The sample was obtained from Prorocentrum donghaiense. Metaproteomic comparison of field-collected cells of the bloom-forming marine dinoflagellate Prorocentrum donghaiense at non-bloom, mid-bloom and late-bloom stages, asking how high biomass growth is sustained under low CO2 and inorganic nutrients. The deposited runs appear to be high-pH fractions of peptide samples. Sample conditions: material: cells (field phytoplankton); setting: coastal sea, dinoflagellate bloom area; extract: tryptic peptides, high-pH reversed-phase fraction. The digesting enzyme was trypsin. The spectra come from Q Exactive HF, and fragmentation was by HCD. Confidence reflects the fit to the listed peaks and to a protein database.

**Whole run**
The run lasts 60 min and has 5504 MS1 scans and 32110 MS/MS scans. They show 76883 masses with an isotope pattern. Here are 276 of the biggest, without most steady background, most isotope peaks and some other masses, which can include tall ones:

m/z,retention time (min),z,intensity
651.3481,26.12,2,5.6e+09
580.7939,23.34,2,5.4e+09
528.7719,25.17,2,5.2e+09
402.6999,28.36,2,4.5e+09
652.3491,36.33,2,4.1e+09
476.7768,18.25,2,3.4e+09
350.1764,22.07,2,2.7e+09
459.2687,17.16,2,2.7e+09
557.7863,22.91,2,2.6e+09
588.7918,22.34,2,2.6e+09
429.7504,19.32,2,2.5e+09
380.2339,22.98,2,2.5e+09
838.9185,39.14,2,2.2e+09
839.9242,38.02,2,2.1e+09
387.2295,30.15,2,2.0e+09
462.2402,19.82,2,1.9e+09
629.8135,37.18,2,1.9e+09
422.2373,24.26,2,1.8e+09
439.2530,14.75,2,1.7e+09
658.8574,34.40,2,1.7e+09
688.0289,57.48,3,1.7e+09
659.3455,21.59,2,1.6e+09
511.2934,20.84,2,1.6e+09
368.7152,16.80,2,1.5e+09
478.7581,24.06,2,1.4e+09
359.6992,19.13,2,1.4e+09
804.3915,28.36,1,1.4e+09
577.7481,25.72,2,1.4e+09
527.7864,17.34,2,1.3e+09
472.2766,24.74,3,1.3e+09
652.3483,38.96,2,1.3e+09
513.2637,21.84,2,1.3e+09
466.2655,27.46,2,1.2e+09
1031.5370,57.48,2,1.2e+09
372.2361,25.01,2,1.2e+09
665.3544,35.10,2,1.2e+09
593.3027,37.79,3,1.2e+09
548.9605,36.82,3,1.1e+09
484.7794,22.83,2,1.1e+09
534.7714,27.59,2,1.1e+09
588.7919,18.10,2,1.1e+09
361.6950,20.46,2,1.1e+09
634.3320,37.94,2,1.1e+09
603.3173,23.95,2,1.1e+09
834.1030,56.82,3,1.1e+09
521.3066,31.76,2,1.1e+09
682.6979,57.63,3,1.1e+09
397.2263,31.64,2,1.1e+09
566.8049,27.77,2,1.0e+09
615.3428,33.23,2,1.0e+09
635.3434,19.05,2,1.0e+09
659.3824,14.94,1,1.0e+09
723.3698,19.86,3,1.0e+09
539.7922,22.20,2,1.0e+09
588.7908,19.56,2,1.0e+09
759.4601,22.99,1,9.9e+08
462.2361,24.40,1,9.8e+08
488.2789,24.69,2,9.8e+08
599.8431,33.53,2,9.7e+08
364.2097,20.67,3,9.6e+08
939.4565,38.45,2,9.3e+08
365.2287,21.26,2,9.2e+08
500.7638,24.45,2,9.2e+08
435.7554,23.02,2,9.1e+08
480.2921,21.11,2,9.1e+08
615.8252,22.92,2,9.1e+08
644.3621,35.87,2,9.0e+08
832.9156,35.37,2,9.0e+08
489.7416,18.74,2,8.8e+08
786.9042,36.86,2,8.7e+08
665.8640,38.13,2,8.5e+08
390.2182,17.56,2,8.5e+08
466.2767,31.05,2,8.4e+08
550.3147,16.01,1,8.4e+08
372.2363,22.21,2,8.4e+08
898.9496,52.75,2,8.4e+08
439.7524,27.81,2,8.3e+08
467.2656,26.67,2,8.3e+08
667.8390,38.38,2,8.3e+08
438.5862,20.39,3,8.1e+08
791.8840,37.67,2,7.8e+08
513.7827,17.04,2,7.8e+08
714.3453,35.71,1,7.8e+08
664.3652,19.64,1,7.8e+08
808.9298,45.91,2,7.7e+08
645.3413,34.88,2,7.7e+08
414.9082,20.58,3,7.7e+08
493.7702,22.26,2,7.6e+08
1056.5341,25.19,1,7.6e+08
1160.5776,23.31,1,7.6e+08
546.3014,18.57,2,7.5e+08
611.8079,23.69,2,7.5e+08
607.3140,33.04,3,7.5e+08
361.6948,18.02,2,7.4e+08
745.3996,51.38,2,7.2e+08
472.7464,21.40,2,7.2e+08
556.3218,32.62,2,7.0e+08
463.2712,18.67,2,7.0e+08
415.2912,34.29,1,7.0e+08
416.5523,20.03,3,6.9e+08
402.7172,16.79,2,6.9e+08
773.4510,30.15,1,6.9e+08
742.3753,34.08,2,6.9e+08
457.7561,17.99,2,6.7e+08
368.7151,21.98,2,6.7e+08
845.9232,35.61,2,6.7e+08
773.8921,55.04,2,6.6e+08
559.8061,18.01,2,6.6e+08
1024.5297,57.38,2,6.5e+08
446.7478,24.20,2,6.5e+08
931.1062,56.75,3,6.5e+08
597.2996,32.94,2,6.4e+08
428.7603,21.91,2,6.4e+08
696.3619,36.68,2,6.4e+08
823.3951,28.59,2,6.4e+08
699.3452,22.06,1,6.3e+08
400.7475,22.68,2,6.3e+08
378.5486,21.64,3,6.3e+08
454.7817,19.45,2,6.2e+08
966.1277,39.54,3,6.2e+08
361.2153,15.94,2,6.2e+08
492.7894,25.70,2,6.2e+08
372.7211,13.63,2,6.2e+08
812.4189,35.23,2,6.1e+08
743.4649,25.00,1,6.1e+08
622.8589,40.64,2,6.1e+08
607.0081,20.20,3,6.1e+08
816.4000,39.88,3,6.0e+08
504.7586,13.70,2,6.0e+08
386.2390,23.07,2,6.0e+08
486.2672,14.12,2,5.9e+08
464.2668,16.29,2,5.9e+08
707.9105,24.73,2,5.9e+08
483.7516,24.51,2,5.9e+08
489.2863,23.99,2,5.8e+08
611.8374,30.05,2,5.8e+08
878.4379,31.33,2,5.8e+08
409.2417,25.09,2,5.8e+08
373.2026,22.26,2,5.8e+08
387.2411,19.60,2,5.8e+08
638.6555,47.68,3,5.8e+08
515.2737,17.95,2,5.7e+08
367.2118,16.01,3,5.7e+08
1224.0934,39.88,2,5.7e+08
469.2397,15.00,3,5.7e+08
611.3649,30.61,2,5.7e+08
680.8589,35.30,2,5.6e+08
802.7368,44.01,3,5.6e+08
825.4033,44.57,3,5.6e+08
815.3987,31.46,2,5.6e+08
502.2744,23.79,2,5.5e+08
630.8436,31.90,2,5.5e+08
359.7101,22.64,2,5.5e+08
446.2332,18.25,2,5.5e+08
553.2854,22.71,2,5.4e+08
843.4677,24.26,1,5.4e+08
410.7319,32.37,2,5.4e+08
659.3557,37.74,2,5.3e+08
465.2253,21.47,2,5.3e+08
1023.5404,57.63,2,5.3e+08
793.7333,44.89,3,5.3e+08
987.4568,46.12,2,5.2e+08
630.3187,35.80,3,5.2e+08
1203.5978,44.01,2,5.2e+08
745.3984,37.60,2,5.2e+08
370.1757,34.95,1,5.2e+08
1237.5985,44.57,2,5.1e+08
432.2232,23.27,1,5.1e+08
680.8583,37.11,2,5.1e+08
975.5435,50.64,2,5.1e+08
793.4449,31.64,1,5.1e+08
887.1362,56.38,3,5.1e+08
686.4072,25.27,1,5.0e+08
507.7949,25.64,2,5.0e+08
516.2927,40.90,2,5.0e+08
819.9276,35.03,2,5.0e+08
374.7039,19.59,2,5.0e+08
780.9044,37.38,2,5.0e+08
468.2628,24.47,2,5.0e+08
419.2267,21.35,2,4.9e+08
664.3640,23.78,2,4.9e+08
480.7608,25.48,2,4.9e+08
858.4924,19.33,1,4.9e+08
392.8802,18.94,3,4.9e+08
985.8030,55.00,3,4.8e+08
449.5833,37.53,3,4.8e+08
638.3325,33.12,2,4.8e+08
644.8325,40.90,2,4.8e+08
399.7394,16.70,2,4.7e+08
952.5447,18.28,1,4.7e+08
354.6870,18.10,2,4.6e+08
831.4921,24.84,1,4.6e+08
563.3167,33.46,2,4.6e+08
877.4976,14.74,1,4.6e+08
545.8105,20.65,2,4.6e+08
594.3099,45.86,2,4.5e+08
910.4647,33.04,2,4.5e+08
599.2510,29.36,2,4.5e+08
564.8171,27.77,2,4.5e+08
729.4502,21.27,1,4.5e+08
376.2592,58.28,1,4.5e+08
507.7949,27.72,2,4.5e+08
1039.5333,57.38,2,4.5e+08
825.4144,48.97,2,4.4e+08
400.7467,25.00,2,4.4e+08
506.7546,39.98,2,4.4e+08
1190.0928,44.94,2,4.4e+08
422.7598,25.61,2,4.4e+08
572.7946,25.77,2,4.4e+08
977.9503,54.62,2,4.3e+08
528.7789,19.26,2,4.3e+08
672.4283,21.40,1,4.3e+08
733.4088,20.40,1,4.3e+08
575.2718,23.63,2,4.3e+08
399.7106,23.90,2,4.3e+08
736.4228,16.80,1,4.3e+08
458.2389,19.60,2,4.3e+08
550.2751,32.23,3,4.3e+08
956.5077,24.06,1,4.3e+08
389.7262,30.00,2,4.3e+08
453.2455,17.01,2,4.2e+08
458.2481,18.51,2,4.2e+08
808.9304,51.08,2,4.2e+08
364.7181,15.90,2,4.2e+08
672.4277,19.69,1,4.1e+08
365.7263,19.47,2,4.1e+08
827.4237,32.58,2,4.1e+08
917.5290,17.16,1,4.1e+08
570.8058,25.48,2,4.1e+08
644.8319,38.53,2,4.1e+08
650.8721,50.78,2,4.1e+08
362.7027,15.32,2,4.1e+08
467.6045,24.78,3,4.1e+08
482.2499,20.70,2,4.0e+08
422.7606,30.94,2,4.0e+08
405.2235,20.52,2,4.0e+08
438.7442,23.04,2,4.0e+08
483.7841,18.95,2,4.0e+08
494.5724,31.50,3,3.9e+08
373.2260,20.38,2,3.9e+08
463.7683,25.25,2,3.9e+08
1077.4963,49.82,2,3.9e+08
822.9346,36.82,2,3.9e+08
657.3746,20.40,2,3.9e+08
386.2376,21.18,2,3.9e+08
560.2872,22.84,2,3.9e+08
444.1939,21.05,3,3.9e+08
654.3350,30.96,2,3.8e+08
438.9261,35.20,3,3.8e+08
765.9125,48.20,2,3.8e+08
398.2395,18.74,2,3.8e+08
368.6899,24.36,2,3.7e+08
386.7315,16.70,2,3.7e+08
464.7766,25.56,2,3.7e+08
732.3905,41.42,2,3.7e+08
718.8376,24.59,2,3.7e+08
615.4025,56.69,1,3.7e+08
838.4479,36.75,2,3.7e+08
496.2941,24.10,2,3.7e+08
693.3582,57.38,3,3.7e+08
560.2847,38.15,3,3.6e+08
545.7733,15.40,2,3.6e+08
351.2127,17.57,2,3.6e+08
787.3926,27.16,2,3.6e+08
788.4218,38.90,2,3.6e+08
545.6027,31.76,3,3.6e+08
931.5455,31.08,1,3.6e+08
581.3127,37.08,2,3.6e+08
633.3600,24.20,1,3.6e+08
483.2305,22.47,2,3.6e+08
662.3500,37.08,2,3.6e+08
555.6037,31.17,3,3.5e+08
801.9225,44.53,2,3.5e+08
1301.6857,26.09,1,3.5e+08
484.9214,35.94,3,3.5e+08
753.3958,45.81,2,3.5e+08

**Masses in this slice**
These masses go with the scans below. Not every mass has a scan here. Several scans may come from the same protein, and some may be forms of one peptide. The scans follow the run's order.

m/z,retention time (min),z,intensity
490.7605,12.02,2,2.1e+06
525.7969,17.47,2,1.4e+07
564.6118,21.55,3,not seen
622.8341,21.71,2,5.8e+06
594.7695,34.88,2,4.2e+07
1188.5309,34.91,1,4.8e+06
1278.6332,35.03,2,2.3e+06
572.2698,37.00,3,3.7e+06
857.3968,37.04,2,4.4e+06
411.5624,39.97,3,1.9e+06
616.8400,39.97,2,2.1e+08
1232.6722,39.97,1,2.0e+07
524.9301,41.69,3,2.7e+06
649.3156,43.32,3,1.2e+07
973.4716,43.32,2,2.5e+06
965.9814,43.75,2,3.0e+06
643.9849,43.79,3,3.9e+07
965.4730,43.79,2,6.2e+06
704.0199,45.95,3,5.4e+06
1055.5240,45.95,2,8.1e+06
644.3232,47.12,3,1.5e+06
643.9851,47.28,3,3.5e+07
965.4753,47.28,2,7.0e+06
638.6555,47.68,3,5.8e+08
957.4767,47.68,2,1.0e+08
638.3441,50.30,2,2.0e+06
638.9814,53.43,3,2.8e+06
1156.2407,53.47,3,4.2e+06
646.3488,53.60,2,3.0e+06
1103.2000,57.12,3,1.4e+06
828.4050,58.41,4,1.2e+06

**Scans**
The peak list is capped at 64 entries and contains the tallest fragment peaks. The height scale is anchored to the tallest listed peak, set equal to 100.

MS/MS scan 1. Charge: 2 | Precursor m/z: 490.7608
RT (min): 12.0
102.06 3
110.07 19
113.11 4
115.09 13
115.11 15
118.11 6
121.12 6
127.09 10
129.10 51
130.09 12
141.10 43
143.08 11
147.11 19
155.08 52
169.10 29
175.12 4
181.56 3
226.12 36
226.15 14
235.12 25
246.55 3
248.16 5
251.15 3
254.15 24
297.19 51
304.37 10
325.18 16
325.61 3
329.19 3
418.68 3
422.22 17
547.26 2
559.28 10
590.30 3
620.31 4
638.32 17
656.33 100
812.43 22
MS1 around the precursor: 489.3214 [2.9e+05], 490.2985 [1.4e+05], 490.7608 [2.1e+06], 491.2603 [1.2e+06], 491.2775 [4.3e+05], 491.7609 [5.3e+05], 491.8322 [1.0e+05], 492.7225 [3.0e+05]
Candidate: APGVPHSSTK, secure
Annotation: 110.07 imm(H); 127.09 int(PG-CO); 129.10 y1-H2O; 130.09 y1-NH3; 141.10 a2; 147.11 y1; 155.08 int(PG); 169.10 b2; 226.12 b3; 235.12 int(PH); 248.16 y2; 254.15 int(PGV); 297.19 a4; 325.18 b4; 422.22 y4; 559.28 y5; 638.32 y6-H2O; 656.33 y6; 812.43 y8

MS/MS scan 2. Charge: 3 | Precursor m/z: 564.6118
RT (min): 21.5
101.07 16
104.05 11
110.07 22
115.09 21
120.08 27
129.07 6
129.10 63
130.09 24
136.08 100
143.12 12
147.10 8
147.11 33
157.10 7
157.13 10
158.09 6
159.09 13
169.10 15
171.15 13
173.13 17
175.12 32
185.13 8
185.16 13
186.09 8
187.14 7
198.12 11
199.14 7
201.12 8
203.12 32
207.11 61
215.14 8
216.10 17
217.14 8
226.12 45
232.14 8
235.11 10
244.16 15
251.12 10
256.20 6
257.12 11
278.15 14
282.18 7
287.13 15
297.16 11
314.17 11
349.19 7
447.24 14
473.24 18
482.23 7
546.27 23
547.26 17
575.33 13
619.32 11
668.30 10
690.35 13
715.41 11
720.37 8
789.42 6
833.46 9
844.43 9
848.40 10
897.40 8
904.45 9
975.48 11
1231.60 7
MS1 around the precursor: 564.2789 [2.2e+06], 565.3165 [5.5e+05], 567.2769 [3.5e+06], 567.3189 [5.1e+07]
Candidate: AYPQAGQADVDKGGWK as its M+1 isotope, secure
Annotation: 101.07 imm(Q); 129.10 y1-H2O; 130.09 y1-NH3; 136.08 imm(Y); 147.11 y1; 159.09 imm(W); 207.11 a2; 235.11 b2; 257.12 int(QAG); 297.16 int(PQA); 447.24 y4; 482.23 int(PQAGQ); 575.33 y5; 690.35 y6; 789.42 y7; 904.45 y8; 975.48 y9; 1231.60 y12

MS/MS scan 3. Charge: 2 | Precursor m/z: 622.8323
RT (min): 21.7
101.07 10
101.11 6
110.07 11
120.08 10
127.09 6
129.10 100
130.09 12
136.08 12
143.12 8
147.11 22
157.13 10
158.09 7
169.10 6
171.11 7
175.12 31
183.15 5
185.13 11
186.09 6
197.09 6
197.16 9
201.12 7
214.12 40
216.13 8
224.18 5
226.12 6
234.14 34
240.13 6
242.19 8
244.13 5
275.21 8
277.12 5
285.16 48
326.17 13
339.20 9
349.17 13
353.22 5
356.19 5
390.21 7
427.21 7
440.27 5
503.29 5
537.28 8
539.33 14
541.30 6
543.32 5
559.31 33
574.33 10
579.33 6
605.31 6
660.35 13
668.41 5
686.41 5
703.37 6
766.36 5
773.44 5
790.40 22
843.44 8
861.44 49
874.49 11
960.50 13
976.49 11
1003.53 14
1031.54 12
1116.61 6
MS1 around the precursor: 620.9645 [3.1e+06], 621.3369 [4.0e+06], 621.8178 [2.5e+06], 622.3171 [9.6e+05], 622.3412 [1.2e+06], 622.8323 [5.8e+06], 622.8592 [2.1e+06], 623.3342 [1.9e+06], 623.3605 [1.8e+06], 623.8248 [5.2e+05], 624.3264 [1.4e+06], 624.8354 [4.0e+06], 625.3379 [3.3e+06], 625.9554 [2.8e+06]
Candidate: VNAVASEAIGSAR, secure
Annotation: 158.09 y1-NH3; 175.12 y1; 197.09 b2-NH3; 214.12 b2; 285.16 b3; 356.19 int(NAVA); 390.21 y4; 503.29 y5; 574.33 y6; 703.37 y7; 790.40 y8; 843.44 y9-H2O; 861.44 y9; 960.50 y10; 1031.54 y11

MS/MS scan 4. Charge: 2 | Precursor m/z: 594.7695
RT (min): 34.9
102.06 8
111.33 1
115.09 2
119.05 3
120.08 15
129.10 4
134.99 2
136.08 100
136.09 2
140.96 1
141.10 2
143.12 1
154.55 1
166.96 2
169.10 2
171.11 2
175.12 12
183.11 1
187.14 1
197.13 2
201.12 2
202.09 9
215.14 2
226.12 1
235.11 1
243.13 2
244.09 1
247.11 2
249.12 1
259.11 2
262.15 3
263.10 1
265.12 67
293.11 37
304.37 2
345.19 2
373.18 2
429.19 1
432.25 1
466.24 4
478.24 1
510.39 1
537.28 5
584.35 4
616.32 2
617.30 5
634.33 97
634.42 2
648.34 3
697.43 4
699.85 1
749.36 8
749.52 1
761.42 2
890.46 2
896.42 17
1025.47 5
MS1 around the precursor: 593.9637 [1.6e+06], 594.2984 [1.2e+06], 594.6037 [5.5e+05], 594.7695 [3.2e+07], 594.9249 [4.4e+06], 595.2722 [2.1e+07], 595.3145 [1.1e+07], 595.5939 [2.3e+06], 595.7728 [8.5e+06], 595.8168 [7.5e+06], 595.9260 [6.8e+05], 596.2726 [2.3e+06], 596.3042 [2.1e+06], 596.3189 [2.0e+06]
Candidate: YEFDPAGFSR, secure
Annotation: 102.06 imm(E); 120.08 imm(F); 136.08 imm(Y); 141.10 int(PA-CO); 169.10 int(PA); 175.12 y1; 226.12 int(PAG); 235.11 int(FS); 262.15 y2; 263.10 int(FD); 265.12 a2; 293.11 b2; 373.18 int(PAGF); 466.24 y4; 537.28 y5; 616.32 y6-H2O; 617.30 y6-NH3; 634.33 y6; 749.36 y7; 896.42 y8; 1025.47 y9

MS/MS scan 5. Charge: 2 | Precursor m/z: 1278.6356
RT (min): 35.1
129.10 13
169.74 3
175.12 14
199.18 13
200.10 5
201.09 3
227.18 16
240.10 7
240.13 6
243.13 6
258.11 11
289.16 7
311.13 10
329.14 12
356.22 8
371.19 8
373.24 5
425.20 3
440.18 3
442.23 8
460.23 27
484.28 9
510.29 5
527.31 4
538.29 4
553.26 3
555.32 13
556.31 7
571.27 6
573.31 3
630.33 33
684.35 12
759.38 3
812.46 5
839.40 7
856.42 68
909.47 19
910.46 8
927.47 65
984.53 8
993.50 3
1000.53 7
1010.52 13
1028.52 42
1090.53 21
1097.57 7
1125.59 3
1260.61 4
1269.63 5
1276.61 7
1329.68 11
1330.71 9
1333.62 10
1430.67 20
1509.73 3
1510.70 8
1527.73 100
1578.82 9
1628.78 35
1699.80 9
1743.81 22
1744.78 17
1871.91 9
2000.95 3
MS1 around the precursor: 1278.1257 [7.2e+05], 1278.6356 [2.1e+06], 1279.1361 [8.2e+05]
Candidate: LLEQAEKDTPPGWYAPEGIGNNR as its M+1 isotope, secure
Annotation: 175.12 y1; 199.18 a2; 200.10 int(QA); 201.09 int(AE); 227.18 b2; 240.10 int(EQ-H2O); 243.13 int(LE); 258.11 int(EQ); 289.16 y2; 311.13 int(EQA-H2O); 329.14 int(EQA); 356.22 b3; 371.19 int(LEQ); 442.23 int(LEQA); 460.23 y4; 484.28 b4; 527.31 a5; 538.29 b5-NH3; 555.32 b5; 573.31 y5; 630.33 y6; 684.35 b6; 759.38 y7; 812.46 b7; 839.40 y8-NH3; 856.42 y8; 909.47 b8-H2O; 910.46 b8-NH3; 927.47 b8; 1000.53 a9; 1010.52 b9-H2O; 1028.52 b9; 1090.53 y10; 1125.59 b10; 1269.63 p-NH3^2; 1276.61 y11; 1333.62 y12; 1430.67 y13; 1509.73 y14-H2O; 1510.70 y14-NH3; 1527.73 y14; 1628.78 b14; 1699.80 b15; 1743.81 y16; 1871.91 y17; 2000.95 y18

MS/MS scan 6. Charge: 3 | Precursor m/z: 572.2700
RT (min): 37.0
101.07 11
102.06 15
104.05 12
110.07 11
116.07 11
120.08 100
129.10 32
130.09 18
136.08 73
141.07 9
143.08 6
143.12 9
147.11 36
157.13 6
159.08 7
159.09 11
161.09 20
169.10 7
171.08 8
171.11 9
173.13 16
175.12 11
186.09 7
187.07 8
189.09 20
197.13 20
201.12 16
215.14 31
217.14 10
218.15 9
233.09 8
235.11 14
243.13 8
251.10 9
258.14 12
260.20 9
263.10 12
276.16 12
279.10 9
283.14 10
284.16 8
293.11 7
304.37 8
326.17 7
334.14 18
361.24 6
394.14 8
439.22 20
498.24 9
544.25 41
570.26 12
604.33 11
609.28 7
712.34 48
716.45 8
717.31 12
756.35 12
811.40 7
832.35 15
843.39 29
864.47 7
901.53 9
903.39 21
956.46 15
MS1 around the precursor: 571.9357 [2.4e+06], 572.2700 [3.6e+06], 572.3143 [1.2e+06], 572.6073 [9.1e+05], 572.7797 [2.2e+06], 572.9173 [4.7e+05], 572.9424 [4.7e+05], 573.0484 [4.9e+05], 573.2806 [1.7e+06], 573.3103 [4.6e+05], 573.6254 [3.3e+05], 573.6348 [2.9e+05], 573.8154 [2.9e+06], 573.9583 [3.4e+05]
Candidate: KWNDPAVADFMYEK as its M+1 isotope, secure
Annotation: 102.06 imm(E); 104.05 imm(M); 120.08 imm(F); 129.10 y1-H2O; 130.09 y1-NH3; 136.08 imm(Y); 143.12 int(AV-CO); 147.11 y1; 159.08 int(AD-CO); 159.09 imm(W); 169.10 int(PA); 171.11 int(AV); 187.07 int(AD); 235.11 int(DF-CO); 258.14 y2-H2O; 263.10 int(DF); 276.16 y2; 293.11 int(YE); 334.14 int(ADF); 394.14 int(DFM); 439.22 y3; 544.25 b4; 570.26 y4; 712.34 b6; 832.35 y6; 903.39 y7

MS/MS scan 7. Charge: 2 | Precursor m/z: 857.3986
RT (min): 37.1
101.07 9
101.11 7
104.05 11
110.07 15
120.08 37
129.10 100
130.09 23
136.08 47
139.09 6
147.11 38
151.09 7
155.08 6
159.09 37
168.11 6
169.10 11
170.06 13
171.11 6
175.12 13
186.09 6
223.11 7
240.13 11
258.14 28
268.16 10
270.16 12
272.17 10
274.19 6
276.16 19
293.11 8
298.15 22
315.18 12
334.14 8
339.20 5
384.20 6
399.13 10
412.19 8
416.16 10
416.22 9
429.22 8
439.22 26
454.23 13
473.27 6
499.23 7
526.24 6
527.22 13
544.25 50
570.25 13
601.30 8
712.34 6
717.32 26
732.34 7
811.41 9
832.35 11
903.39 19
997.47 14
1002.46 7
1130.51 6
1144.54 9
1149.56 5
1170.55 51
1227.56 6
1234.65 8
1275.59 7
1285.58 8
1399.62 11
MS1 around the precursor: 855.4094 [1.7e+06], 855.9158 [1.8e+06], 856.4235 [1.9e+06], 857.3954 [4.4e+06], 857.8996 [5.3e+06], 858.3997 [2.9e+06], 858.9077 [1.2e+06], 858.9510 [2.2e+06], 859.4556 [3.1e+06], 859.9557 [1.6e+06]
Candidate: KWNDPAVADFMYEK, secure
Annotation: 101.11 a1; 104.05 imm(M); 120.08 imm(F); 129.10 y1-H2O; 130.09 y1-NH3; 136.08 imm(Y); 147.11 y1; 159.09 imm(W); 169.10 int(PA); 171.11 int(AV); 258.14 y2-H2O; 268.16 int(PAV); 276.16 y2; 293.11 int(YE); 298.15 b2-NH3; 315.18 b2; 334.14 int(ADF); 339.20 int(PAVA); 412.19 b3-NH3; 416.16 int(WND); 429.22 b3; 439.22 y3; 454.23 int(PAVAD); 526.24 b4-H2O; 527.22 b4-NH3; 544.25 b4; 570.25 y4; 601.30 int(PAVADF); 712.34 b6; 717.32 y5; 811.41 b7; 832.35 y6; 903.39 y7; 997.47 b9; 1002.46 y8; 1144.54 b10; 1170.55 y10; 1275.59 b11; 1285.58 y11; 1399.62 y12

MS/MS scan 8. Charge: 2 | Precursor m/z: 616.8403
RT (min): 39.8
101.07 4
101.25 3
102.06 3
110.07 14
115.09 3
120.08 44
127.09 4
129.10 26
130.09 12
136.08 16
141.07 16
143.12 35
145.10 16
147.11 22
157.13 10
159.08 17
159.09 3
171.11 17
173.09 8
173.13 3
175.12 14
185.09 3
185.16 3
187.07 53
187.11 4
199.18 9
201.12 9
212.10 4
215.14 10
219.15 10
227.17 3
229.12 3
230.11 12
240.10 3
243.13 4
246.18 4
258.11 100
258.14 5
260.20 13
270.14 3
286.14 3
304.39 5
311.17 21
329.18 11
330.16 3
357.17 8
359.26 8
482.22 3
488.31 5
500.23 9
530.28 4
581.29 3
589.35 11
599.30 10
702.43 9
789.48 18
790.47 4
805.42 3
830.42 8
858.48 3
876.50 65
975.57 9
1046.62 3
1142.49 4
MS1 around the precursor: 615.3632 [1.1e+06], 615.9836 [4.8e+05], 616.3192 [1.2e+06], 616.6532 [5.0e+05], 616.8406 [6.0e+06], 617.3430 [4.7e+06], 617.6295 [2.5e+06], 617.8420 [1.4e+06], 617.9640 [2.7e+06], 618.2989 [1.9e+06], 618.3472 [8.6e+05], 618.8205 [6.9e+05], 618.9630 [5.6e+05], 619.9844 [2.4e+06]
Candidate: ADAVSSLTEVLK, secure
Annotation: 102.06 imm(E); 129.10 y1-H2O; 130.09 y1-NH3; 143.12 int(AV-CO); 147.11 y1; 159.08 a2; 171.11 int(AV); 173.13 int(SL-CO); 187.07 b2; 187.11 int(VS); 201.12 int(SL); 215.14 int(LT); 229.12 int(EV); 230.11 a3; 240.10 b3-H2O; 258.11 b3; 260.20 y2; 286.14 int(DAV); 329.18 a4; 330.16 int(TEV); 357.17 b4; 359.26 y3; 488.31 y4; 589.35 y5; 702.43 y6; 789.48 y7; 858.48 y8-H2O; 876.50 y8; 975.57 y9; 1046.62 y10

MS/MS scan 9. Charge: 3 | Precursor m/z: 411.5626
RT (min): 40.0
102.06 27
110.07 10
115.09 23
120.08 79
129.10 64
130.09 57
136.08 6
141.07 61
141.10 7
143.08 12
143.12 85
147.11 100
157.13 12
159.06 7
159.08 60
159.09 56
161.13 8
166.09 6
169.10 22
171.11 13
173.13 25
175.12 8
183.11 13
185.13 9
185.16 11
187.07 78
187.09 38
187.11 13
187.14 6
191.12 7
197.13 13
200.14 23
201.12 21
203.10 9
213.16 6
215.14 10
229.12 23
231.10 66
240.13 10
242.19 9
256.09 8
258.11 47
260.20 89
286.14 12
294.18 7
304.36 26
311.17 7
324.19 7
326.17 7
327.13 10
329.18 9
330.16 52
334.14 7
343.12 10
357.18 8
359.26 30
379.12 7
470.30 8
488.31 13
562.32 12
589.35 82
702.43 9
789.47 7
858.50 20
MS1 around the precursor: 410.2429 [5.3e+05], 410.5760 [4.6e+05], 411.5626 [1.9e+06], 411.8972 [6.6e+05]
Same neutral mass as scan 8, at another charge and at about the same time. Recurring here: scan 8's b3, b4, y1, y2, y3, y5, y6 and y7.
Candidate: ADAVSSLTEVLK, secure
Annotation: 102.06 imm(E); 129.10 y1-H2O; 130.09 y1-NH3; 147.11 y1; 159.08 a2; 187.07 b2; 242.19 y2-H2O; 258.11 b3; 260.20 y2; 286.14 int(DAV); 329.18 a4; 330.16 int(TEV); 357.18 b4; 359.26 y3; 470.30 y4-H2O; 589.35 y5; 702.43 y6; 789.47 y7; 858.50 y8-H2O

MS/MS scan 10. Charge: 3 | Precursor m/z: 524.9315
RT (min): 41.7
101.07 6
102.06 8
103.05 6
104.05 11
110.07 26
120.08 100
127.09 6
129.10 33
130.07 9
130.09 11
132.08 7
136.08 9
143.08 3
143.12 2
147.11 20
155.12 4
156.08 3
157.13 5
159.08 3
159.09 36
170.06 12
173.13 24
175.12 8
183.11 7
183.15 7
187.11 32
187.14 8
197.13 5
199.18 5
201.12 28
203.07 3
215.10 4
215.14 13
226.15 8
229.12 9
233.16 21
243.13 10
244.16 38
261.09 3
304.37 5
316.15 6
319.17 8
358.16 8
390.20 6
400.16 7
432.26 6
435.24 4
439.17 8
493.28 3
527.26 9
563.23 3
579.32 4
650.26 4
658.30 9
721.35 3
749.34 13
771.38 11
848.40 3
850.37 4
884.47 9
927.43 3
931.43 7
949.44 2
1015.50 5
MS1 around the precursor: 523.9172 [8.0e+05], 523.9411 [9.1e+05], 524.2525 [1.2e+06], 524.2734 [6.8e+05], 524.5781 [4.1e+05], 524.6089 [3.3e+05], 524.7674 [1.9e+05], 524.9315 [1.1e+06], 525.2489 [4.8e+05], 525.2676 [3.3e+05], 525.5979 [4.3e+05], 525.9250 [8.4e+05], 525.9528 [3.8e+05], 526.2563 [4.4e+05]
Candidate: LSDLEMLLMHNEK, secure
Annotation: 102.06 imm(E); 104.05 imm(M); 110.07 imm(H); 129.10 y1-H2O; 130.09 y1-NH3; 147.11 y1; 173.13 a2; 183.11 b2-H2O; 201.12 b2; 316.15 b3; 358.16 int(DLE); 390.20 y3; 527.26 y4; 658.30 y5; 721.35 y12-H2O^2; 771.38 y6; 884.47 y7; 1015.50 y8

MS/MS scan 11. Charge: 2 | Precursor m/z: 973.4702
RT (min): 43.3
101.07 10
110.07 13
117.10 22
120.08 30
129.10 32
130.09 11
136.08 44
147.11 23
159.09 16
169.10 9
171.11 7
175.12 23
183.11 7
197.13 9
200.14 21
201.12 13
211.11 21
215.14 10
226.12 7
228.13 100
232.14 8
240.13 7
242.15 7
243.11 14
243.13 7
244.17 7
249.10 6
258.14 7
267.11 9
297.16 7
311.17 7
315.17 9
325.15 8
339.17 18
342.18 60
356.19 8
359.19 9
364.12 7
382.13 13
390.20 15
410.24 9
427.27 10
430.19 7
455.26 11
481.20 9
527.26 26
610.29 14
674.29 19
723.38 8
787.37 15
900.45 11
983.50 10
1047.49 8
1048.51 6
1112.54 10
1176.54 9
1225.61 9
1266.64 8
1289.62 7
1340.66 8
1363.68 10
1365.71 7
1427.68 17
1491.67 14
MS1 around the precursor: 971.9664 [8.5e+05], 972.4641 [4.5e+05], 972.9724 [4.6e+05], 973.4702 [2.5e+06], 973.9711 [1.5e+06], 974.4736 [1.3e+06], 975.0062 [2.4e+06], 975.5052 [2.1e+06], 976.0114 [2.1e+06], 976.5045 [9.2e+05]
Relative to scan 10, the neutral mass is about 373.15 Da heavier. The peaks in common include scan 10's y1, y3 and y4.
Candidate: VQNLSDLEM(+15.99)LLM(+15.99)HNEK, secure
Annotation: 101.07 imm(Q); 110.07 imm(H); 129.10 y1-H2O; 130.09 y1-NH3; 147.11 y1; 183.11 int(LS-H2O); 200.14 a2; 201.12 int(LS); 211.11 b2-NH3; 215.14 int(LE-CO); 228.13 b2; 243.11 int(QN); 243.13 int(LE); 258.14 y2-H2O; 297.16 int(NLS-H2O); 315.17 int(NLS); 325.15 b3-NH3; 342.18 b3; 356.19 int(QNL); 390.20 y3; 427.27 a4; 430.19 int(NLSD); 455.26 b4; 527.26 y4; 610.29 y5-CH4SO; 674.29 y5; 723.38 y6-CH4SO; 787.37 y6; 900.45 y7; 983.50 y8-CH4SO; 1047.49 y8; 1112.54 y9-CH4SO; 1176.54 y9; 1289.62 y10; 1427.68 y12-CH4SO; 1491.67 y12

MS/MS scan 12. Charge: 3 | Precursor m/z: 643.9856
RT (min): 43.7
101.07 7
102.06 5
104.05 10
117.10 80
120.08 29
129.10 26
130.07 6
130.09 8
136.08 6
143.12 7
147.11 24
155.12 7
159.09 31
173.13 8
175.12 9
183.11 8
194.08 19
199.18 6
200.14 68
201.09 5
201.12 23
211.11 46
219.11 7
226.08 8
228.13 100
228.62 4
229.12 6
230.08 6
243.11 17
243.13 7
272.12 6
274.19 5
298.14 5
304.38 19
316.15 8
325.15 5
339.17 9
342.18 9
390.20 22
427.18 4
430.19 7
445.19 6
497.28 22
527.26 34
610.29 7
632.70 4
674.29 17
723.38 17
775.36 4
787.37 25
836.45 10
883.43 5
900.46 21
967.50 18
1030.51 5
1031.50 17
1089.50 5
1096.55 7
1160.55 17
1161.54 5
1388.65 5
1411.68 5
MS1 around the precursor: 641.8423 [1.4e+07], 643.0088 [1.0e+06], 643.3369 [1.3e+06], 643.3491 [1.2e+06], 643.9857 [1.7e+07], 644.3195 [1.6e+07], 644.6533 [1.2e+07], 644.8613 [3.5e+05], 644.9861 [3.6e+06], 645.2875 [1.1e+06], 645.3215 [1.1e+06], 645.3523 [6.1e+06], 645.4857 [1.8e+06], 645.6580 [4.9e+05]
Against scan 11, this peptide measures about 15.99 Da lighter. The peaks in common include scan 11's b2, b3, y1, y3, y4, y5, y6 and y7. Moved by the same mass: that scan's y8 to 1031.50, y9 to 1160.55.
Candidate: VQNLSDLEMLLM(+15.99)HNEK, secure
Annotation: 101.07 imm(Q); 102.06 imm(E); 104.05 imm(M); 129.10 y1-H2O; 130.09 y1-NH3; 147.11 y1; 173.13 int(LS-CO); 183.11 int(LS-H2O); 200.14 a2; 201.12 int(LS); 211.11 b2-NH3; 228.13 b2; 229.12 int(DL); 243.11 int(QN); 243.13 int(LE); 298.14 int(LSD-H2O); 316.15 int(LSD); 325.15 b3-NH3; 342.18 b3; 390.20 y3; 430.19 int(NLSD); 445.19 int(SDLE); 527.26 y4; 610.29 y5-CH4SO; 674.29 y5; 723.38 y6-CH4SO; 787.37 y6; 883.43 y7-NH3; 900.46 y7; 967.50 y8-CH4SO; 1031.50 y8; 1096.55 y9-CH4SO; 1160.55 y9; 1388.65 y11; 1411.68 y12-CH4SO

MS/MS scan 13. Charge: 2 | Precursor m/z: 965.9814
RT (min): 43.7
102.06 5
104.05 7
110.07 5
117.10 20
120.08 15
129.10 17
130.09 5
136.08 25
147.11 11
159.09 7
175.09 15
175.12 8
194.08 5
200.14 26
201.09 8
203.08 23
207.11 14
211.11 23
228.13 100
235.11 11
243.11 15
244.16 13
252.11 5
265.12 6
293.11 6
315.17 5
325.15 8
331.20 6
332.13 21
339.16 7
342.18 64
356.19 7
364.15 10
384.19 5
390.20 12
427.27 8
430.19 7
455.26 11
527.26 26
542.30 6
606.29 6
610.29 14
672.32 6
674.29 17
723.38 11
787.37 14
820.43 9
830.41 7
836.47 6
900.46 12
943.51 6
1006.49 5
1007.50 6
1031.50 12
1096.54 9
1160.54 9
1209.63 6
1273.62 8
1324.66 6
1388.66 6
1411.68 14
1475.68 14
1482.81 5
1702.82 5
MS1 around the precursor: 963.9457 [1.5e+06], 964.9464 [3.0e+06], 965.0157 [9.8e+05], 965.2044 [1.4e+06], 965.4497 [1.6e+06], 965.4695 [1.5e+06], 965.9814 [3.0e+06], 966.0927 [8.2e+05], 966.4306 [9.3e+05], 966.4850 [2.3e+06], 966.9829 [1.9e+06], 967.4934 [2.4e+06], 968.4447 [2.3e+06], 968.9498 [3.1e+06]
Candidate: VQNLSDLEMLLM(+15.99)HNEK as its M+1 isotope, secure
Annotation: 102.06 imm(E); 104.05 imm(M); 110.07 imm(H); 129.10 y1-H2O; 130.09 y1-NH3; 147.11 y1; 200.14 a2; 211.11 b2-NH3; 228.13 b2; 243.11 int(QN); 252.11 int(HN); 315.17 int(NLS); 325.15 b3-NH3; 342.18 b3; 356.19 int(QNL); 390.20 y3; 427.27 a4; 430.19 int(NLSD); 455.26 b4; 527.26 y4; 542.30 b5; 610.29 y5-CH4SO; 674.29 y5; 723.38 y6-CH4SO; 787.37 y6; 836.47 y7-CH4SO; 900.46 y7; 1031.50 y8; 1096.54 y9-CH4SO; 1160.54 y9; 1209.63 y10-CH4SO; 1273.62 y10; 1324.66 y11-CH4SO; 1388.66 y11; 1411.68 y12-CH4SO; 1475.68 y12; 1702.82 y14

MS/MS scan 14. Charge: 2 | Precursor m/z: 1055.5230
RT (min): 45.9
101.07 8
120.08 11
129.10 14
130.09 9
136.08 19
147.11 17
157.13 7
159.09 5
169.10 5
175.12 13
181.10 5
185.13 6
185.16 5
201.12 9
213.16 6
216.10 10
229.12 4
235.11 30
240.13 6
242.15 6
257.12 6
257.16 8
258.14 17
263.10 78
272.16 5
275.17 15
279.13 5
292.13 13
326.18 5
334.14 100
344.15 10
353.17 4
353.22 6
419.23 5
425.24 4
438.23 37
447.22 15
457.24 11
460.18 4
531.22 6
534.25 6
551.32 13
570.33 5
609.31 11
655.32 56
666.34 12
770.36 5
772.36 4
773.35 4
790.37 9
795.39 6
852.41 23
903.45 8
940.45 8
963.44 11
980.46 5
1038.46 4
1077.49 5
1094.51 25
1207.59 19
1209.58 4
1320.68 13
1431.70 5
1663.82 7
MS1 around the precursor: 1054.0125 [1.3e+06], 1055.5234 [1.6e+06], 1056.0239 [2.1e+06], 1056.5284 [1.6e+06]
Candidate: DFAISQQLLNQGEDIYQK, secure
Annotation: 101.07 imm(Q); 120.08 imm(F); 129.10 y1-H2O; 130.09 y1-NH3; 136.08 imm(Y); 147.11 y1; 157.13 int(AI-CO); 185.13 int(AI); 201.12 int(IS); 216.10 int(SQ); 229.12 int(DI); 235.11 a2; 242.15 int(QL); 257.12 int(QQ); 257.16 y2-H2O; 258.14 y2-NH3; 263.10 b2; 272.16 int(AIS); 275.17 y2; 292.13 int(YQ); 334.14 b3; 419.23 a4; 438.23 y3; 447.22 b4; 457.24 int(ISQQ); 534.25 b5; 551.32 y4; 666.34 y5; 772.36 b7-H2O; 773.35 b7-NH3; 790.37 b7; 795.39 y6; 852.41 y7; 903.45 b8; 963.44 y8-NH3; 980.46 y8; 1077.49 y9-NH3; 1094.51 y9; 1207.59 y10; 1320.68 y11; 1431.70 y12-NH3; 1663.82 y14

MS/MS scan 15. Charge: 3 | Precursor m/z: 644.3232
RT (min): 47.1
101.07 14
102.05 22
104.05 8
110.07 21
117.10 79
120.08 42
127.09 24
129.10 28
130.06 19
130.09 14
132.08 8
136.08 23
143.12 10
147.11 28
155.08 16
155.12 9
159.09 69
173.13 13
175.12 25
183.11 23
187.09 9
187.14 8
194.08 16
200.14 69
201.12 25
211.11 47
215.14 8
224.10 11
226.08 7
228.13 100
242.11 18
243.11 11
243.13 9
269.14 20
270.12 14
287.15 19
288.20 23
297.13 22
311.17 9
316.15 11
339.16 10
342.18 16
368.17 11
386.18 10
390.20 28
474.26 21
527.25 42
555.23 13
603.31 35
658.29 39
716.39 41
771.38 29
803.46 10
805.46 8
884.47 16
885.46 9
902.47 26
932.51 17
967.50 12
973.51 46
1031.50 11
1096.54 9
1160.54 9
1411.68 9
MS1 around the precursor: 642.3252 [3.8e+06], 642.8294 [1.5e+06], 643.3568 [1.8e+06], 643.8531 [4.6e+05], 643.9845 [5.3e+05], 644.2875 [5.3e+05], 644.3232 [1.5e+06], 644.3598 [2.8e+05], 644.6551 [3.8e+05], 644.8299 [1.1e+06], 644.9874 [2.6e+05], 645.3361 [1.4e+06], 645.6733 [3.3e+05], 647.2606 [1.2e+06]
Candidate: VQNLSDLEM(+15.99)LLMHNEK as its M+1 isotope, secure
Annotation: 101.07 imm(Q); 102.05 imm(E); 104.05 imm(M); 110.07 imm(H); 129.10 y1-H2O; 130.09 y1-NH3; 147.11 y1; 187.09 y3-NH3^2; 200.14 a2; 211.11 b2-NH3; 228.13 b2; 316.15 int(LSD); 342.18 b3; 390.20 y3; 527.25 y4; 658.29 y5; 771.38 y6; 884.47 y7; 967.50 y8-CH4SO; 1031.50 y8; 1160.54 y9; 1411.68 y12-CH4SO

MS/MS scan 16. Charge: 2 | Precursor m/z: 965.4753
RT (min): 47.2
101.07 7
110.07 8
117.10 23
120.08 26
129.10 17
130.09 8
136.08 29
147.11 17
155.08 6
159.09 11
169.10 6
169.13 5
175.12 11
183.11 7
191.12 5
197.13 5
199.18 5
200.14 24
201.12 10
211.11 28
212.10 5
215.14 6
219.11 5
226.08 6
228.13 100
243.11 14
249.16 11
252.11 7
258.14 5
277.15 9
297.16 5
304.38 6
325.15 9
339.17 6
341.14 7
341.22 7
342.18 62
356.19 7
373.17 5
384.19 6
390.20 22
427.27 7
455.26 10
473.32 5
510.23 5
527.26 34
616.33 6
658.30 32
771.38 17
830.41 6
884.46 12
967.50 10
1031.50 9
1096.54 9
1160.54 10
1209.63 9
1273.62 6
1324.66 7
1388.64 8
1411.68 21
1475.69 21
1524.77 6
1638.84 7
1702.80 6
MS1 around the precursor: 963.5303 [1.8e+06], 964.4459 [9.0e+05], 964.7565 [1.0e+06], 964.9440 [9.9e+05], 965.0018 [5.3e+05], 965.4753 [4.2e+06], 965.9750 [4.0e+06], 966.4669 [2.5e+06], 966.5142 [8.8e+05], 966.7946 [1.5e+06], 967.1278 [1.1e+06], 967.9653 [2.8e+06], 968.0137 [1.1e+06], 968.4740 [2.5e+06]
Same neutral mass as scan 12, at another charge, but 3 min later. A modification may sit on another residue here, which would move the fragments between the two sites. The peaks in common include scan 12's b2, b3, y1, y3, y4, y8, y9 and y11.
Candidate: VQNLSDLEM(+15.99)LLMHNEK, secure
Annotation: 101.07 imm(Q); 110.07 imm(H); 129.10 y1-H2O; 130.09 y1-NH3; 147.11 y1; 183.11 int(LS-H2O); 200.14 a2; 201.12 int(LS); 211.11 b2-NH3; 228.13 b2; 243.11 int(QN); 252.11 int(HN); 258.14 y2-H2O; 325.15 b3-NH3; 342.18 b3; 356.19 int(QNL); 373.17 y3-NH3; 390.20 y3; 455.26 b4; 510.23 y4-NH3; 527.26 y4; 658.30 y5; 771.38 y6; 884.46 y7; 967.50 y8-CH4SO; 1031.50 y8; 1096.54 y9-CH4SO; 1160.54 y9; 1209.63 y10-CH4SO; 1273.62 y10; 1324.66 y11-CH4SO; 1388.64 y11; 1411.68 y12-CH4SO; 1475.69 y12; 1524.77 y13-CH4SO; 1702.80 y14

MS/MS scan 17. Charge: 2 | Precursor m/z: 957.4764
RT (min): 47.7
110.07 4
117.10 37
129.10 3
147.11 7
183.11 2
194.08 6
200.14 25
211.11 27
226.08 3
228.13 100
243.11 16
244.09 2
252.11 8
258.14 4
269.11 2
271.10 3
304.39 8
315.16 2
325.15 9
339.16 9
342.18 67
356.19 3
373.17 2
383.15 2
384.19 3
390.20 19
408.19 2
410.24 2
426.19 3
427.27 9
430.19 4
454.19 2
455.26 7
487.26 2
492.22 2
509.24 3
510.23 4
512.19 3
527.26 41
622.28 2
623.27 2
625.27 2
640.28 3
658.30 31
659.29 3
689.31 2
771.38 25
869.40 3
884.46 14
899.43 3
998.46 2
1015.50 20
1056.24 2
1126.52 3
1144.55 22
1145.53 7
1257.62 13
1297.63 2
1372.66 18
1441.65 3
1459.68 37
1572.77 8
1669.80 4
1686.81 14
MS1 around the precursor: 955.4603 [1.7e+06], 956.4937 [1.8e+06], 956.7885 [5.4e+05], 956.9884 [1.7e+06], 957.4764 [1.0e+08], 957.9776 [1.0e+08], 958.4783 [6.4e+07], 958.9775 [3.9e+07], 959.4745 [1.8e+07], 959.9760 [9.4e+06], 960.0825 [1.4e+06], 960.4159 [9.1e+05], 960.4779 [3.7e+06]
Relative to scan 12, this peptide measures about 16.00 Da lighter. Recurring here: that scan's b2, b3, y1, y3 and y4. Shifted by that mass: that scan's y5 to 658.30, y6 to 771.38, y7 to 884.46, y8 to 1015.50, y9 to 1144.55.
Candidate: VQNLSDLEMLLMHNEK, secure
Annotation: 110.07 imm(H); 129.10 y1-H2O; 147.11 y1; 200.14 a2; 211.11 b2-NH3; 226.08 int(NE-H2O); 228.13 b2; 243.11 int(QN); 244.09 int(NE); 252.11 int(HN); 258.14 y2-H2O; 269.11 int(MH); 315.16 int(NLS); 325.15 b3-NH3; 342.18 b3; 356.19 int(QNL); 373.17 y3-NH3; 383.15 int(MHN); 390.20 y3; 427.27 a4; 430.19 int(NLSD); 455.26 b4; 487.26 int(LEML); 509.24 y4-H2O; 510.23 y4-NH3; 512.19 int(MHNE); 527.26 y4; 658.30 y5; 771.38 y6; 884.46 y7; 899.43 y15-NH3^2; 1015.50 y8; 1144.55 y9; 1257.62 y10; 1372.66 y11; 1459.68 y12; 1572.77 y13; 1669.80 y14-NH3; 1686.81 y14

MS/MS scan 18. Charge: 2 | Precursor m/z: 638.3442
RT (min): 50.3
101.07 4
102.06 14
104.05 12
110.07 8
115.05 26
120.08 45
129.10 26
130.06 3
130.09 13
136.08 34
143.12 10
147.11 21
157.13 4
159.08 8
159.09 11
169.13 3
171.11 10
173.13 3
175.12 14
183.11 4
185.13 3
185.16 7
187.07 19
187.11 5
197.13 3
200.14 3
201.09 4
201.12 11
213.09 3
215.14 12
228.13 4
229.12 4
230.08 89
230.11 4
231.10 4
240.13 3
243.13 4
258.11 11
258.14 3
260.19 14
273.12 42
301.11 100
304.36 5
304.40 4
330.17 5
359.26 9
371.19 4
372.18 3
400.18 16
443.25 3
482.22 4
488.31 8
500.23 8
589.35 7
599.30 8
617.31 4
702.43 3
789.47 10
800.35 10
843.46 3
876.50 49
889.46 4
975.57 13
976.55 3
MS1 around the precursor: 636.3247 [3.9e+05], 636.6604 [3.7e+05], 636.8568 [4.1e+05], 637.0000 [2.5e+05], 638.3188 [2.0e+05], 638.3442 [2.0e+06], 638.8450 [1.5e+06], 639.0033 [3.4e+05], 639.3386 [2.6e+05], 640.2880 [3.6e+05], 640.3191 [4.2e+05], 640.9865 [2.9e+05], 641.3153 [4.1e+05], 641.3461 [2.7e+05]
Relative to scan 8, the neutral mass is about 43.01 Da heavier. Recurring here: that scan's y2, y3, y4, y5, y6, y7, y8 and y9. Shifted by that mass: that scan's b2 to 230.08, b3 to 301.11, b4 to 400.18.
Candidate: (+43.01)-ADAVSSLTEVLK, probable
Annotation: 102.06 imm(E); 115.05 b1; 129.10 y1-H2O; 130.09 y1-NH3; 143.12 int(AV-CO); 147.11 y1; 159.08 int(DA-CO); 171.11 int(AV); 173.13 int(SL-CO); 183.11 int(SL-H2O); 187.07 int(DA); 187.11 int(VS); 197.13 int(LT-H2O); 201.12 int(SL); 213.09 int(TE-H2O); 215.14 int(LT); 229.12 int(EV); 230.08 b2; 231.10 int(TE); 240.13 int(AVS-H2O); 258.14 int(AVS); 260.19 y2; 273.12 a3; 301.11 b3; 330.17 int(TEV); 359.26 y3; 372.18 a4; 400.18 b4; 488.31 y4; 589.35 y5; 702.43 y6; 789.47 y7; 876.50 y8; 975.57 y9

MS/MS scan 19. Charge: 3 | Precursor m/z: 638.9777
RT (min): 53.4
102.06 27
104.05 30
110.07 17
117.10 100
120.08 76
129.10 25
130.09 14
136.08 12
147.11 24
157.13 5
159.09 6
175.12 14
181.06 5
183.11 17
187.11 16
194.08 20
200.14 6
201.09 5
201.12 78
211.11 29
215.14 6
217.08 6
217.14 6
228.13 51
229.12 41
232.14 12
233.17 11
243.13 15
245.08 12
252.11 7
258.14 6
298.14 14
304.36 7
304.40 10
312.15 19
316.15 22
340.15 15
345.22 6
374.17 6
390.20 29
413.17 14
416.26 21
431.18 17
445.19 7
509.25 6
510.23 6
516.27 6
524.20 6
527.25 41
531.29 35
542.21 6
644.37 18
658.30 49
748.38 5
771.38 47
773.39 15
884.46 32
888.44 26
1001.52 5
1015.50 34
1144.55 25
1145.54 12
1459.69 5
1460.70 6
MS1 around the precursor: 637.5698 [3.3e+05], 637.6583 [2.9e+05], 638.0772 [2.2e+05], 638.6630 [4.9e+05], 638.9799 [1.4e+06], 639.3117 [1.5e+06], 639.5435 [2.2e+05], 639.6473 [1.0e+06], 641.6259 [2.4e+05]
Against scan 17, this peptide measures about 0.97 Da heavier. The peaks in common include that scan's b2, y1, y3, y4, y7, y8 and y12.
Candidate: VQN(+0.98)LSDLEMLLMHNEK, favoured; or VQNLSDLEMLLMHNEK as its M+1 isotope, outside chance
Annotation (top candidate): 102.06 imm(E); 104.05 imm(M); 110.07 imm(H); 129.10 y1-H2O; 130.09 y1-NH3; 147.11 y1; 200.14 a2; 211.11 b2-NH3; 228.13 b2; 258.14 y2-H2O; 298.14 int(N(+0.98)LS-H2O); 316.15 int(N(+0.98)LS); 374.17 int(LEM); 390.20 y3; 431.18 int(N(+0.98)LSD); 445.19 int(SDLE); 509.25 y4-H2O; 510.23 y4-NH3; 527.25 y4; 658.30 b6; 884.46 y7; 1015.50 y8; 1144.55 b10; 1459.69 y12; 1460.70 y12 13C

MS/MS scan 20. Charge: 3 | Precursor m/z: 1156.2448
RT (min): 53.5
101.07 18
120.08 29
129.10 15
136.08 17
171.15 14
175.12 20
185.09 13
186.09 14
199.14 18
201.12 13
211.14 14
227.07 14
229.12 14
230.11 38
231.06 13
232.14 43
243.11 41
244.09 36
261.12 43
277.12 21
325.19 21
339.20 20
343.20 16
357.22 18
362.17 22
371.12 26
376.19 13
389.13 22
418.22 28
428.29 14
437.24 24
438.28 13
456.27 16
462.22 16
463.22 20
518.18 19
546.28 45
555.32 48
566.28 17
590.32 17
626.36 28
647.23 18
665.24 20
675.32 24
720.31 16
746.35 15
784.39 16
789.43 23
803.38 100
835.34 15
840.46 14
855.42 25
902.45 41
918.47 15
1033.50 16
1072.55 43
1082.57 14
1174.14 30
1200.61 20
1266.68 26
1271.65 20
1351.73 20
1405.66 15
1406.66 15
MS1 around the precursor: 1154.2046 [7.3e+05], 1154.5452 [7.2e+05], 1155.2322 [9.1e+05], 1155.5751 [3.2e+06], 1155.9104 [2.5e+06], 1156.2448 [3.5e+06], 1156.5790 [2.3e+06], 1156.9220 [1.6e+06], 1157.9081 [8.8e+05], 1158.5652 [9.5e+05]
Candidate: RDLAVAYEDSGIDLLDNGQFAQGLVGAEGAWGR as its M+3 isotope, favoured; or RDLAVAYEDSGIDLLDN(+0.98)GQFAQGLVGAEGAWGR as its M+2 isotope, outside chance
Annotation (top candidate): 101.07 imm(Q); 120.08 imm(F); 136.08 imm(Y); 175.12 y1; 186.09 int(GQ); 201.12 int(DL-CO); 229.12 int(DL); 232.14 y2; 389.13 int(EDSG); 418.22 y3; 463.22 int(VAYE); 546.28 y5; 555.32 b5; 626.36 b6; 675.32 y6; 746.35 y7; 789.43 b7; 803.38 y8; 902.45 y9; 918.47 b8; 1033.50 b9; 1072.55 y11; 1200.61 y12; 1271.65 y13; 1405.66 b13; 1406.66 b13 13C

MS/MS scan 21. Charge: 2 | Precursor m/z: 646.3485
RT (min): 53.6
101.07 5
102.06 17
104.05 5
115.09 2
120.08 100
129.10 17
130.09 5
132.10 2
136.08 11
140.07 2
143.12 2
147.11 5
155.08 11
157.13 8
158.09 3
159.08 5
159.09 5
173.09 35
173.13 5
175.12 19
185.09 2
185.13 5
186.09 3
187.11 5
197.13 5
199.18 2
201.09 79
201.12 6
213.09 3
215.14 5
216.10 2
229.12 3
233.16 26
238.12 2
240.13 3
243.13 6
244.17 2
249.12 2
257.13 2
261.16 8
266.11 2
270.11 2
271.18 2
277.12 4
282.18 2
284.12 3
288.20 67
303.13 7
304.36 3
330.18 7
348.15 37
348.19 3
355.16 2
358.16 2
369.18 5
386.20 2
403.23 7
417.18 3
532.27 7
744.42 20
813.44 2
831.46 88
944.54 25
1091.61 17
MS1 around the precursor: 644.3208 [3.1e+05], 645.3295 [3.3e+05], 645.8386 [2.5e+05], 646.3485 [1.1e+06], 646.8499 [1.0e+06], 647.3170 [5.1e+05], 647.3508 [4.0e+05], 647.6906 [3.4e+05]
Candidate: AEFISVLEDLR, secure
Annotation: 102.06 imm(E); 120.08 imm(F); 158.09 y1-NH3; 173.09 a2; 173.13 int(IS-CO); 175.12 y1; 187.11 int(SV); 201.09 b2; 201.12 int(IS); 215.14 int(LE-CO); 229.12 int(DL); 233.16 int(FI-CO); 243.13 int(LE); 249.12 int(EF-CO); 261.16 int(FI); 271.18 y2-NH3; 277.12 int(EF); 288.20 y2; 330.18 int(FIS-H2O); 348.15 b3; 348.19 int(FIS); 358.16 int(LED); 386.20 y3-NH3; 403.23 y3; 532.27 y4; 744.42 y6; 813.44 y7-H2O; 831.46 y7; 944.54 y8; 1091.61 y9

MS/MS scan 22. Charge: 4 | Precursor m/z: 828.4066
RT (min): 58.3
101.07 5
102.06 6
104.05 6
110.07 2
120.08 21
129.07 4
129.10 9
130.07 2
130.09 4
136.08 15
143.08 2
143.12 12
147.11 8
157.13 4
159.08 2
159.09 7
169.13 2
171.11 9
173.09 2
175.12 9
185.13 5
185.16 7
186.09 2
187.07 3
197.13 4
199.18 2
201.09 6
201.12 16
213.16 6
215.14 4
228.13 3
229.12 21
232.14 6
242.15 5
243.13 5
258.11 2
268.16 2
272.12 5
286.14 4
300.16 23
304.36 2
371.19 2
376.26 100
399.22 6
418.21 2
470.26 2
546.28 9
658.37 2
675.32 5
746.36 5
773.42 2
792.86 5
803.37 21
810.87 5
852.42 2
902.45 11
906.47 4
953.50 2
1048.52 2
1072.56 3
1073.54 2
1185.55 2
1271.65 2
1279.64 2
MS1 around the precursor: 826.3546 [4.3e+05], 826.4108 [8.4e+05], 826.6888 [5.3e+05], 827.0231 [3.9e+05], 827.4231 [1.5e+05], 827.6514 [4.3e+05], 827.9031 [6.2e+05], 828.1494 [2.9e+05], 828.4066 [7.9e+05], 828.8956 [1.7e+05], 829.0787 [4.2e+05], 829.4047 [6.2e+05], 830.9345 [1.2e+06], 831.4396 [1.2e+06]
Candidate: DLAVAYEDSGIDLLDNGQFAQGLVGAEGAWGR as its M+3 isotope, favoured; or DLAVAYEDSGIDLLDN(+0.98)GQFAQGLVGAEGAWGR as its M+2 isotope, outside chance
Annotation (top candidate): 101.07 imm(Q); 102.06 imm(E); 120.08 imm(F); 136.08 imm(Y); 159.09 imm(W); 175.12 y1; 201.12 a2; 228.13 int(VGA); 229.12 b2; 232.14 y2; 242.15 int(AVA); 258.11 int(GAE); 286.14 int(GID); 300.16 b3; 399.22 b4; 418.21 y3; 470.26 b5; 546.28 y5; 675.32 y6; 746.36 y7; 803.37 y8; 902.45 y9; 1072.56 y11; 1271.65 y13

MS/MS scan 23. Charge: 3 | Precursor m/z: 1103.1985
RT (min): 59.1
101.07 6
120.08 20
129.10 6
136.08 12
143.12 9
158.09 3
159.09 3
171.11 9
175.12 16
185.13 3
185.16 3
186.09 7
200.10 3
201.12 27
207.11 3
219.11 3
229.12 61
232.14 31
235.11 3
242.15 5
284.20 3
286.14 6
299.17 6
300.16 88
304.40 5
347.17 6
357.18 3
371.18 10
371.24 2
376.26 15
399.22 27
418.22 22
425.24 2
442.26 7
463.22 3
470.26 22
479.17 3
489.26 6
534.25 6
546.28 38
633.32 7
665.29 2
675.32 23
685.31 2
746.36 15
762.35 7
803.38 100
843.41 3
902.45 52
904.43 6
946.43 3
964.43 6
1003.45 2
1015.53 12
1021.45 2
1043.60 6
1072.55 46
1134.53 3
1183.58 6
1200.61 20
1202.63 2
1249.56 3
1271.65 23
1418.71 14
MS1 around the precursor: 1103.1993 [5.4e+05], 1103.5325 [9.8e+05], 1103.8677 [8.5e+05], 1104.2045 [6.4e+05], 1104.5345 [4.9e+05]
Candidate: DLAVAYEDSGIDLLDNGQFAQGLVGAEGAWGR, secure
Annotation: 101.07 imm(Q); 120.08 imm(F); 136.08 imm(Y); 143.12 int(AV-CO); 158.09 y1-NH3; 159.09 imm(W); 171.11 int(AV); 175.12 y1; 185.13 int(LA); 186.09 int(GQ); 200.10 int(AQ); 201.12 a2; 207.11 int(AY-CO); 219.11 int(FA); 229.12 b2; 232.14 y2; 235.11 int(AY); 242.15 int(AVA); 284.20 int(LAV); 286.14 int(GID); 299.17 int(QGL); 300.16 b3; 347.17 int(QFA); 357.18 int(VGAE); 399.22 b4; 418.22 y3; 442.26 a5; 463.22 int(VAYE); 470.26 b5; 479.17 int(AYED); 489.26 y4; 546.28 y5; 633.32 b6; 675.32 y6; 746.36 y7; 803.38 y8; 902.45 y9; 964.43 b9; 1015.53 y10; 1021.45 b10; 1072.55 y11; 1134.53 b11; 1183.58 y12-NH3; 1200.61 y12; 1249.56 b12; 1271.65 y13; 1418.71 y14

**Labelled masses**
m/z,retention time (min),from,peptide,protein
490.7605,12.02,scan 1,APGVPHSSTK,Large ribosomal subunit protein uL15/eL18 domain-containing protein (A0ABN9VDK4)
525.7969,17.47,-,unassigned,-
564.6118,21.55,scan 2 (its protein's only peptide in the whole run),AYPQAGQADVDKGGWK as its M+1 isotope,DUF1499 domain-containing protein (A0ABN9PBQ2) (rests on one peptide)
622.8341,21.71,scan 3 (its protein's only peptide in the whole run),VNAVASEAIGSAR,ABC transmembrane type-1 domain-containing protein (A0ABN9TR71) (rests on one peptide)
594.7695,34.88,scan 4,YEFDPAGFSR,PARP (A0ABN9ULB0)
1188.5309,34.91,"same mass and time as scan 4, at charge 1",YEFDPAGFSR,PARP (A0ABN9ULB0)
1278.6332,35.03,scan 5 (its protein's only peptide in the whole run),LLEQAEKDTPPGWYAPEGIGNNR as its M+1 isotope,Uncharacterized protein (A0ABN9QI21) (rests on one peptide)
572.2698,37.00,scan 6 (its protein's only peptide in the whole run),KWNDPAVADFMYEK as its M+1 isotope,Uncharacterized protein (A0ABN9XYV4) (rests on one peptide)
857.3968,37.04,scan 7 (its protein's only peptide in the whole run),KWNDPAVADFMYEK,Uncharacterized protein (A0ABN9XYV4) (rests on one peptide)
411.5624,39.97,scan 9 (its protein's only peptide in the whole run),ADAVSSLTEVLK,DUF1499 domain-containing protein (A0ABN9PBQ2) (rests on one peptide)
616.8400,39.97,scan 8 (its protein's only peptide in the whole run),ADAVSSLTEVLK,DUF1499 domain-containing protein (A0ABN9PBQ2) (rests on one peptide)
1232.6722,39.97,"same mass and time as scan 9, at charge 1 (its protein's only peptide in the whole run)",ADAVSSLTEVLK,DUF1499 domain-containing protein (A0ABN9PBQ2) (rests on one peptide)
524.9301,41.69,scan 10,LSDLEMLLMHNEK,60S ribosomal protein L17 (A0ABN9UT22)
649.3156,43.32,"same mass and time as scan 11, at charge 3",VQNLSDLEM(+15.99)LLM(+15.99)HNEK,60S ribosomal protein L17 (A0ABN9UT22)
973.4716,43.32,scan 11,VQNLSDLEM(+15.99)LLM(+15.99)HNEK,60S ribosomal protein L17 (A0ABN9UT22)
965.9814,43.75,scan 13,VQNLSDLEMLLM(+15.99)HNEK as its M+1 isotope,60S ribosomal protein L17 (A0ABN9UT22)
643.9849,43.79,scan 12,VQNLSDLEMLLM(+15.99)HNEK,60S ribosomal protein L17 (A0ABN9UT22)
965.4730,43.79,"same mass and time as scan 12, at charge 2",VQNLSDLEMLLM(+15.99)HNEK,60S ribosomal protein L17 (A0ABN9UT22)
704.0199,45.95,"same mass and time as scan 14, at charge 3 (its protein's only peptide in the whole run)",DFAISQQLLNQGEDIYQK,GST C-terminal domain-containing protein (A0ABN9PQX9) (rests on one peptide)
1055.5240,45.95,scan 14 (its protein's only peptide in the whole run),DFAISQQLLNQGEDIYQK,GST C-terminal domain-containing protein (A0ABN9PQX9) (rests on one peptide)
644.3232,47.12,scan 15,VQNLSDLEM(+15.99)LLMHNEK as its M+1 isotope,60S ribosomal protein L17 (A0ABN9UT22)
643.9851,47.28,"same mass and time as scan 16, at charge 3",VQNLSDLEM(+15.99)LLMHNEK,60S ribosomal protein L17 (A0ABN9UT22)
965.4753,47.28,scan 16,VQNLSDLEM(+15.99)LLMHNEK,60S ribosomal protein L17 (A0ABN9UT22)
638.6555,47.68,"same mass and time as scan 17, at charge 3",VQNLSDLEMLLMHNEK,60S ribosomal protein L17 (A0ABN9UT22)
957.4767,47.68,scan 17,VQNLSDLEMLLMHNEK,60S ribosomal protein L17 (A0ABN9UT22)
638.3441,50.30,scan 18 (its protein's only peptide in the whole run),(+43.01)-ADAVSSLTEVLK,DUF1499 domain-containing protein (A0ABN9PBQ2) (rests on one peptide)
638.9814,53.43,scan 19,VQN(+0.98)LSDLEMLLMHNEK (uncertain),60S ribosomal protein L17 (A0ABN9UT22)
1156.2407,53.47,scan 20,RDLAVAYEDSGIDLLDNGQFAQGLVGAEGAWGR as its M+3 isotope (uncertain),PARP (A0ABN9ULB0)
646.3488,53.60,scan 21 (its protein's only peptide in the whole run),AEFISVLEDLR,Uncharacterized protein (A0ABN9USE2) (rests on one peptide)
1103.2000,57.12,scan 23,DLAVAYEDSGIDLLDNGQFAQGLVGAEGAWGR,PARP (A0ABN9ULB0)
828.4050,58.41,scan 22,DLAVAYEDSGIDLLDNGQFAQGLVGAEGAWGR as its M+3 isotope (uncertain),PARP (A0ABN9ULB0)

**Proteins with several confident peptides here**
- Scans 2, 8, 9 and 18: 2 peptides of DUF1499 domain-containing protein (PCOR1329_LOCUS493, A0ABN9PBQ2, Prorocentrum cordatum). These scans cover residues 113-140 of its 225 residues.
- Scans 4, 20, 22 and 23: 3 peptides of PARP (PCOR1329_LOCUS49169, A0ABN9ULB0, Prorocentrum cordatum). These scans cover residues 1882-1924 of its 1993 residues.
- Scans 10, 11, 12, 13, 15, 16, 17 and 19: 2 peptides of 60S ribosomal protein L17 (PCOR1329_LOCUS51397, A0ABN9UT22, Prorocentrum cordatum). These scans cover residues 317-332 of its 373 residues.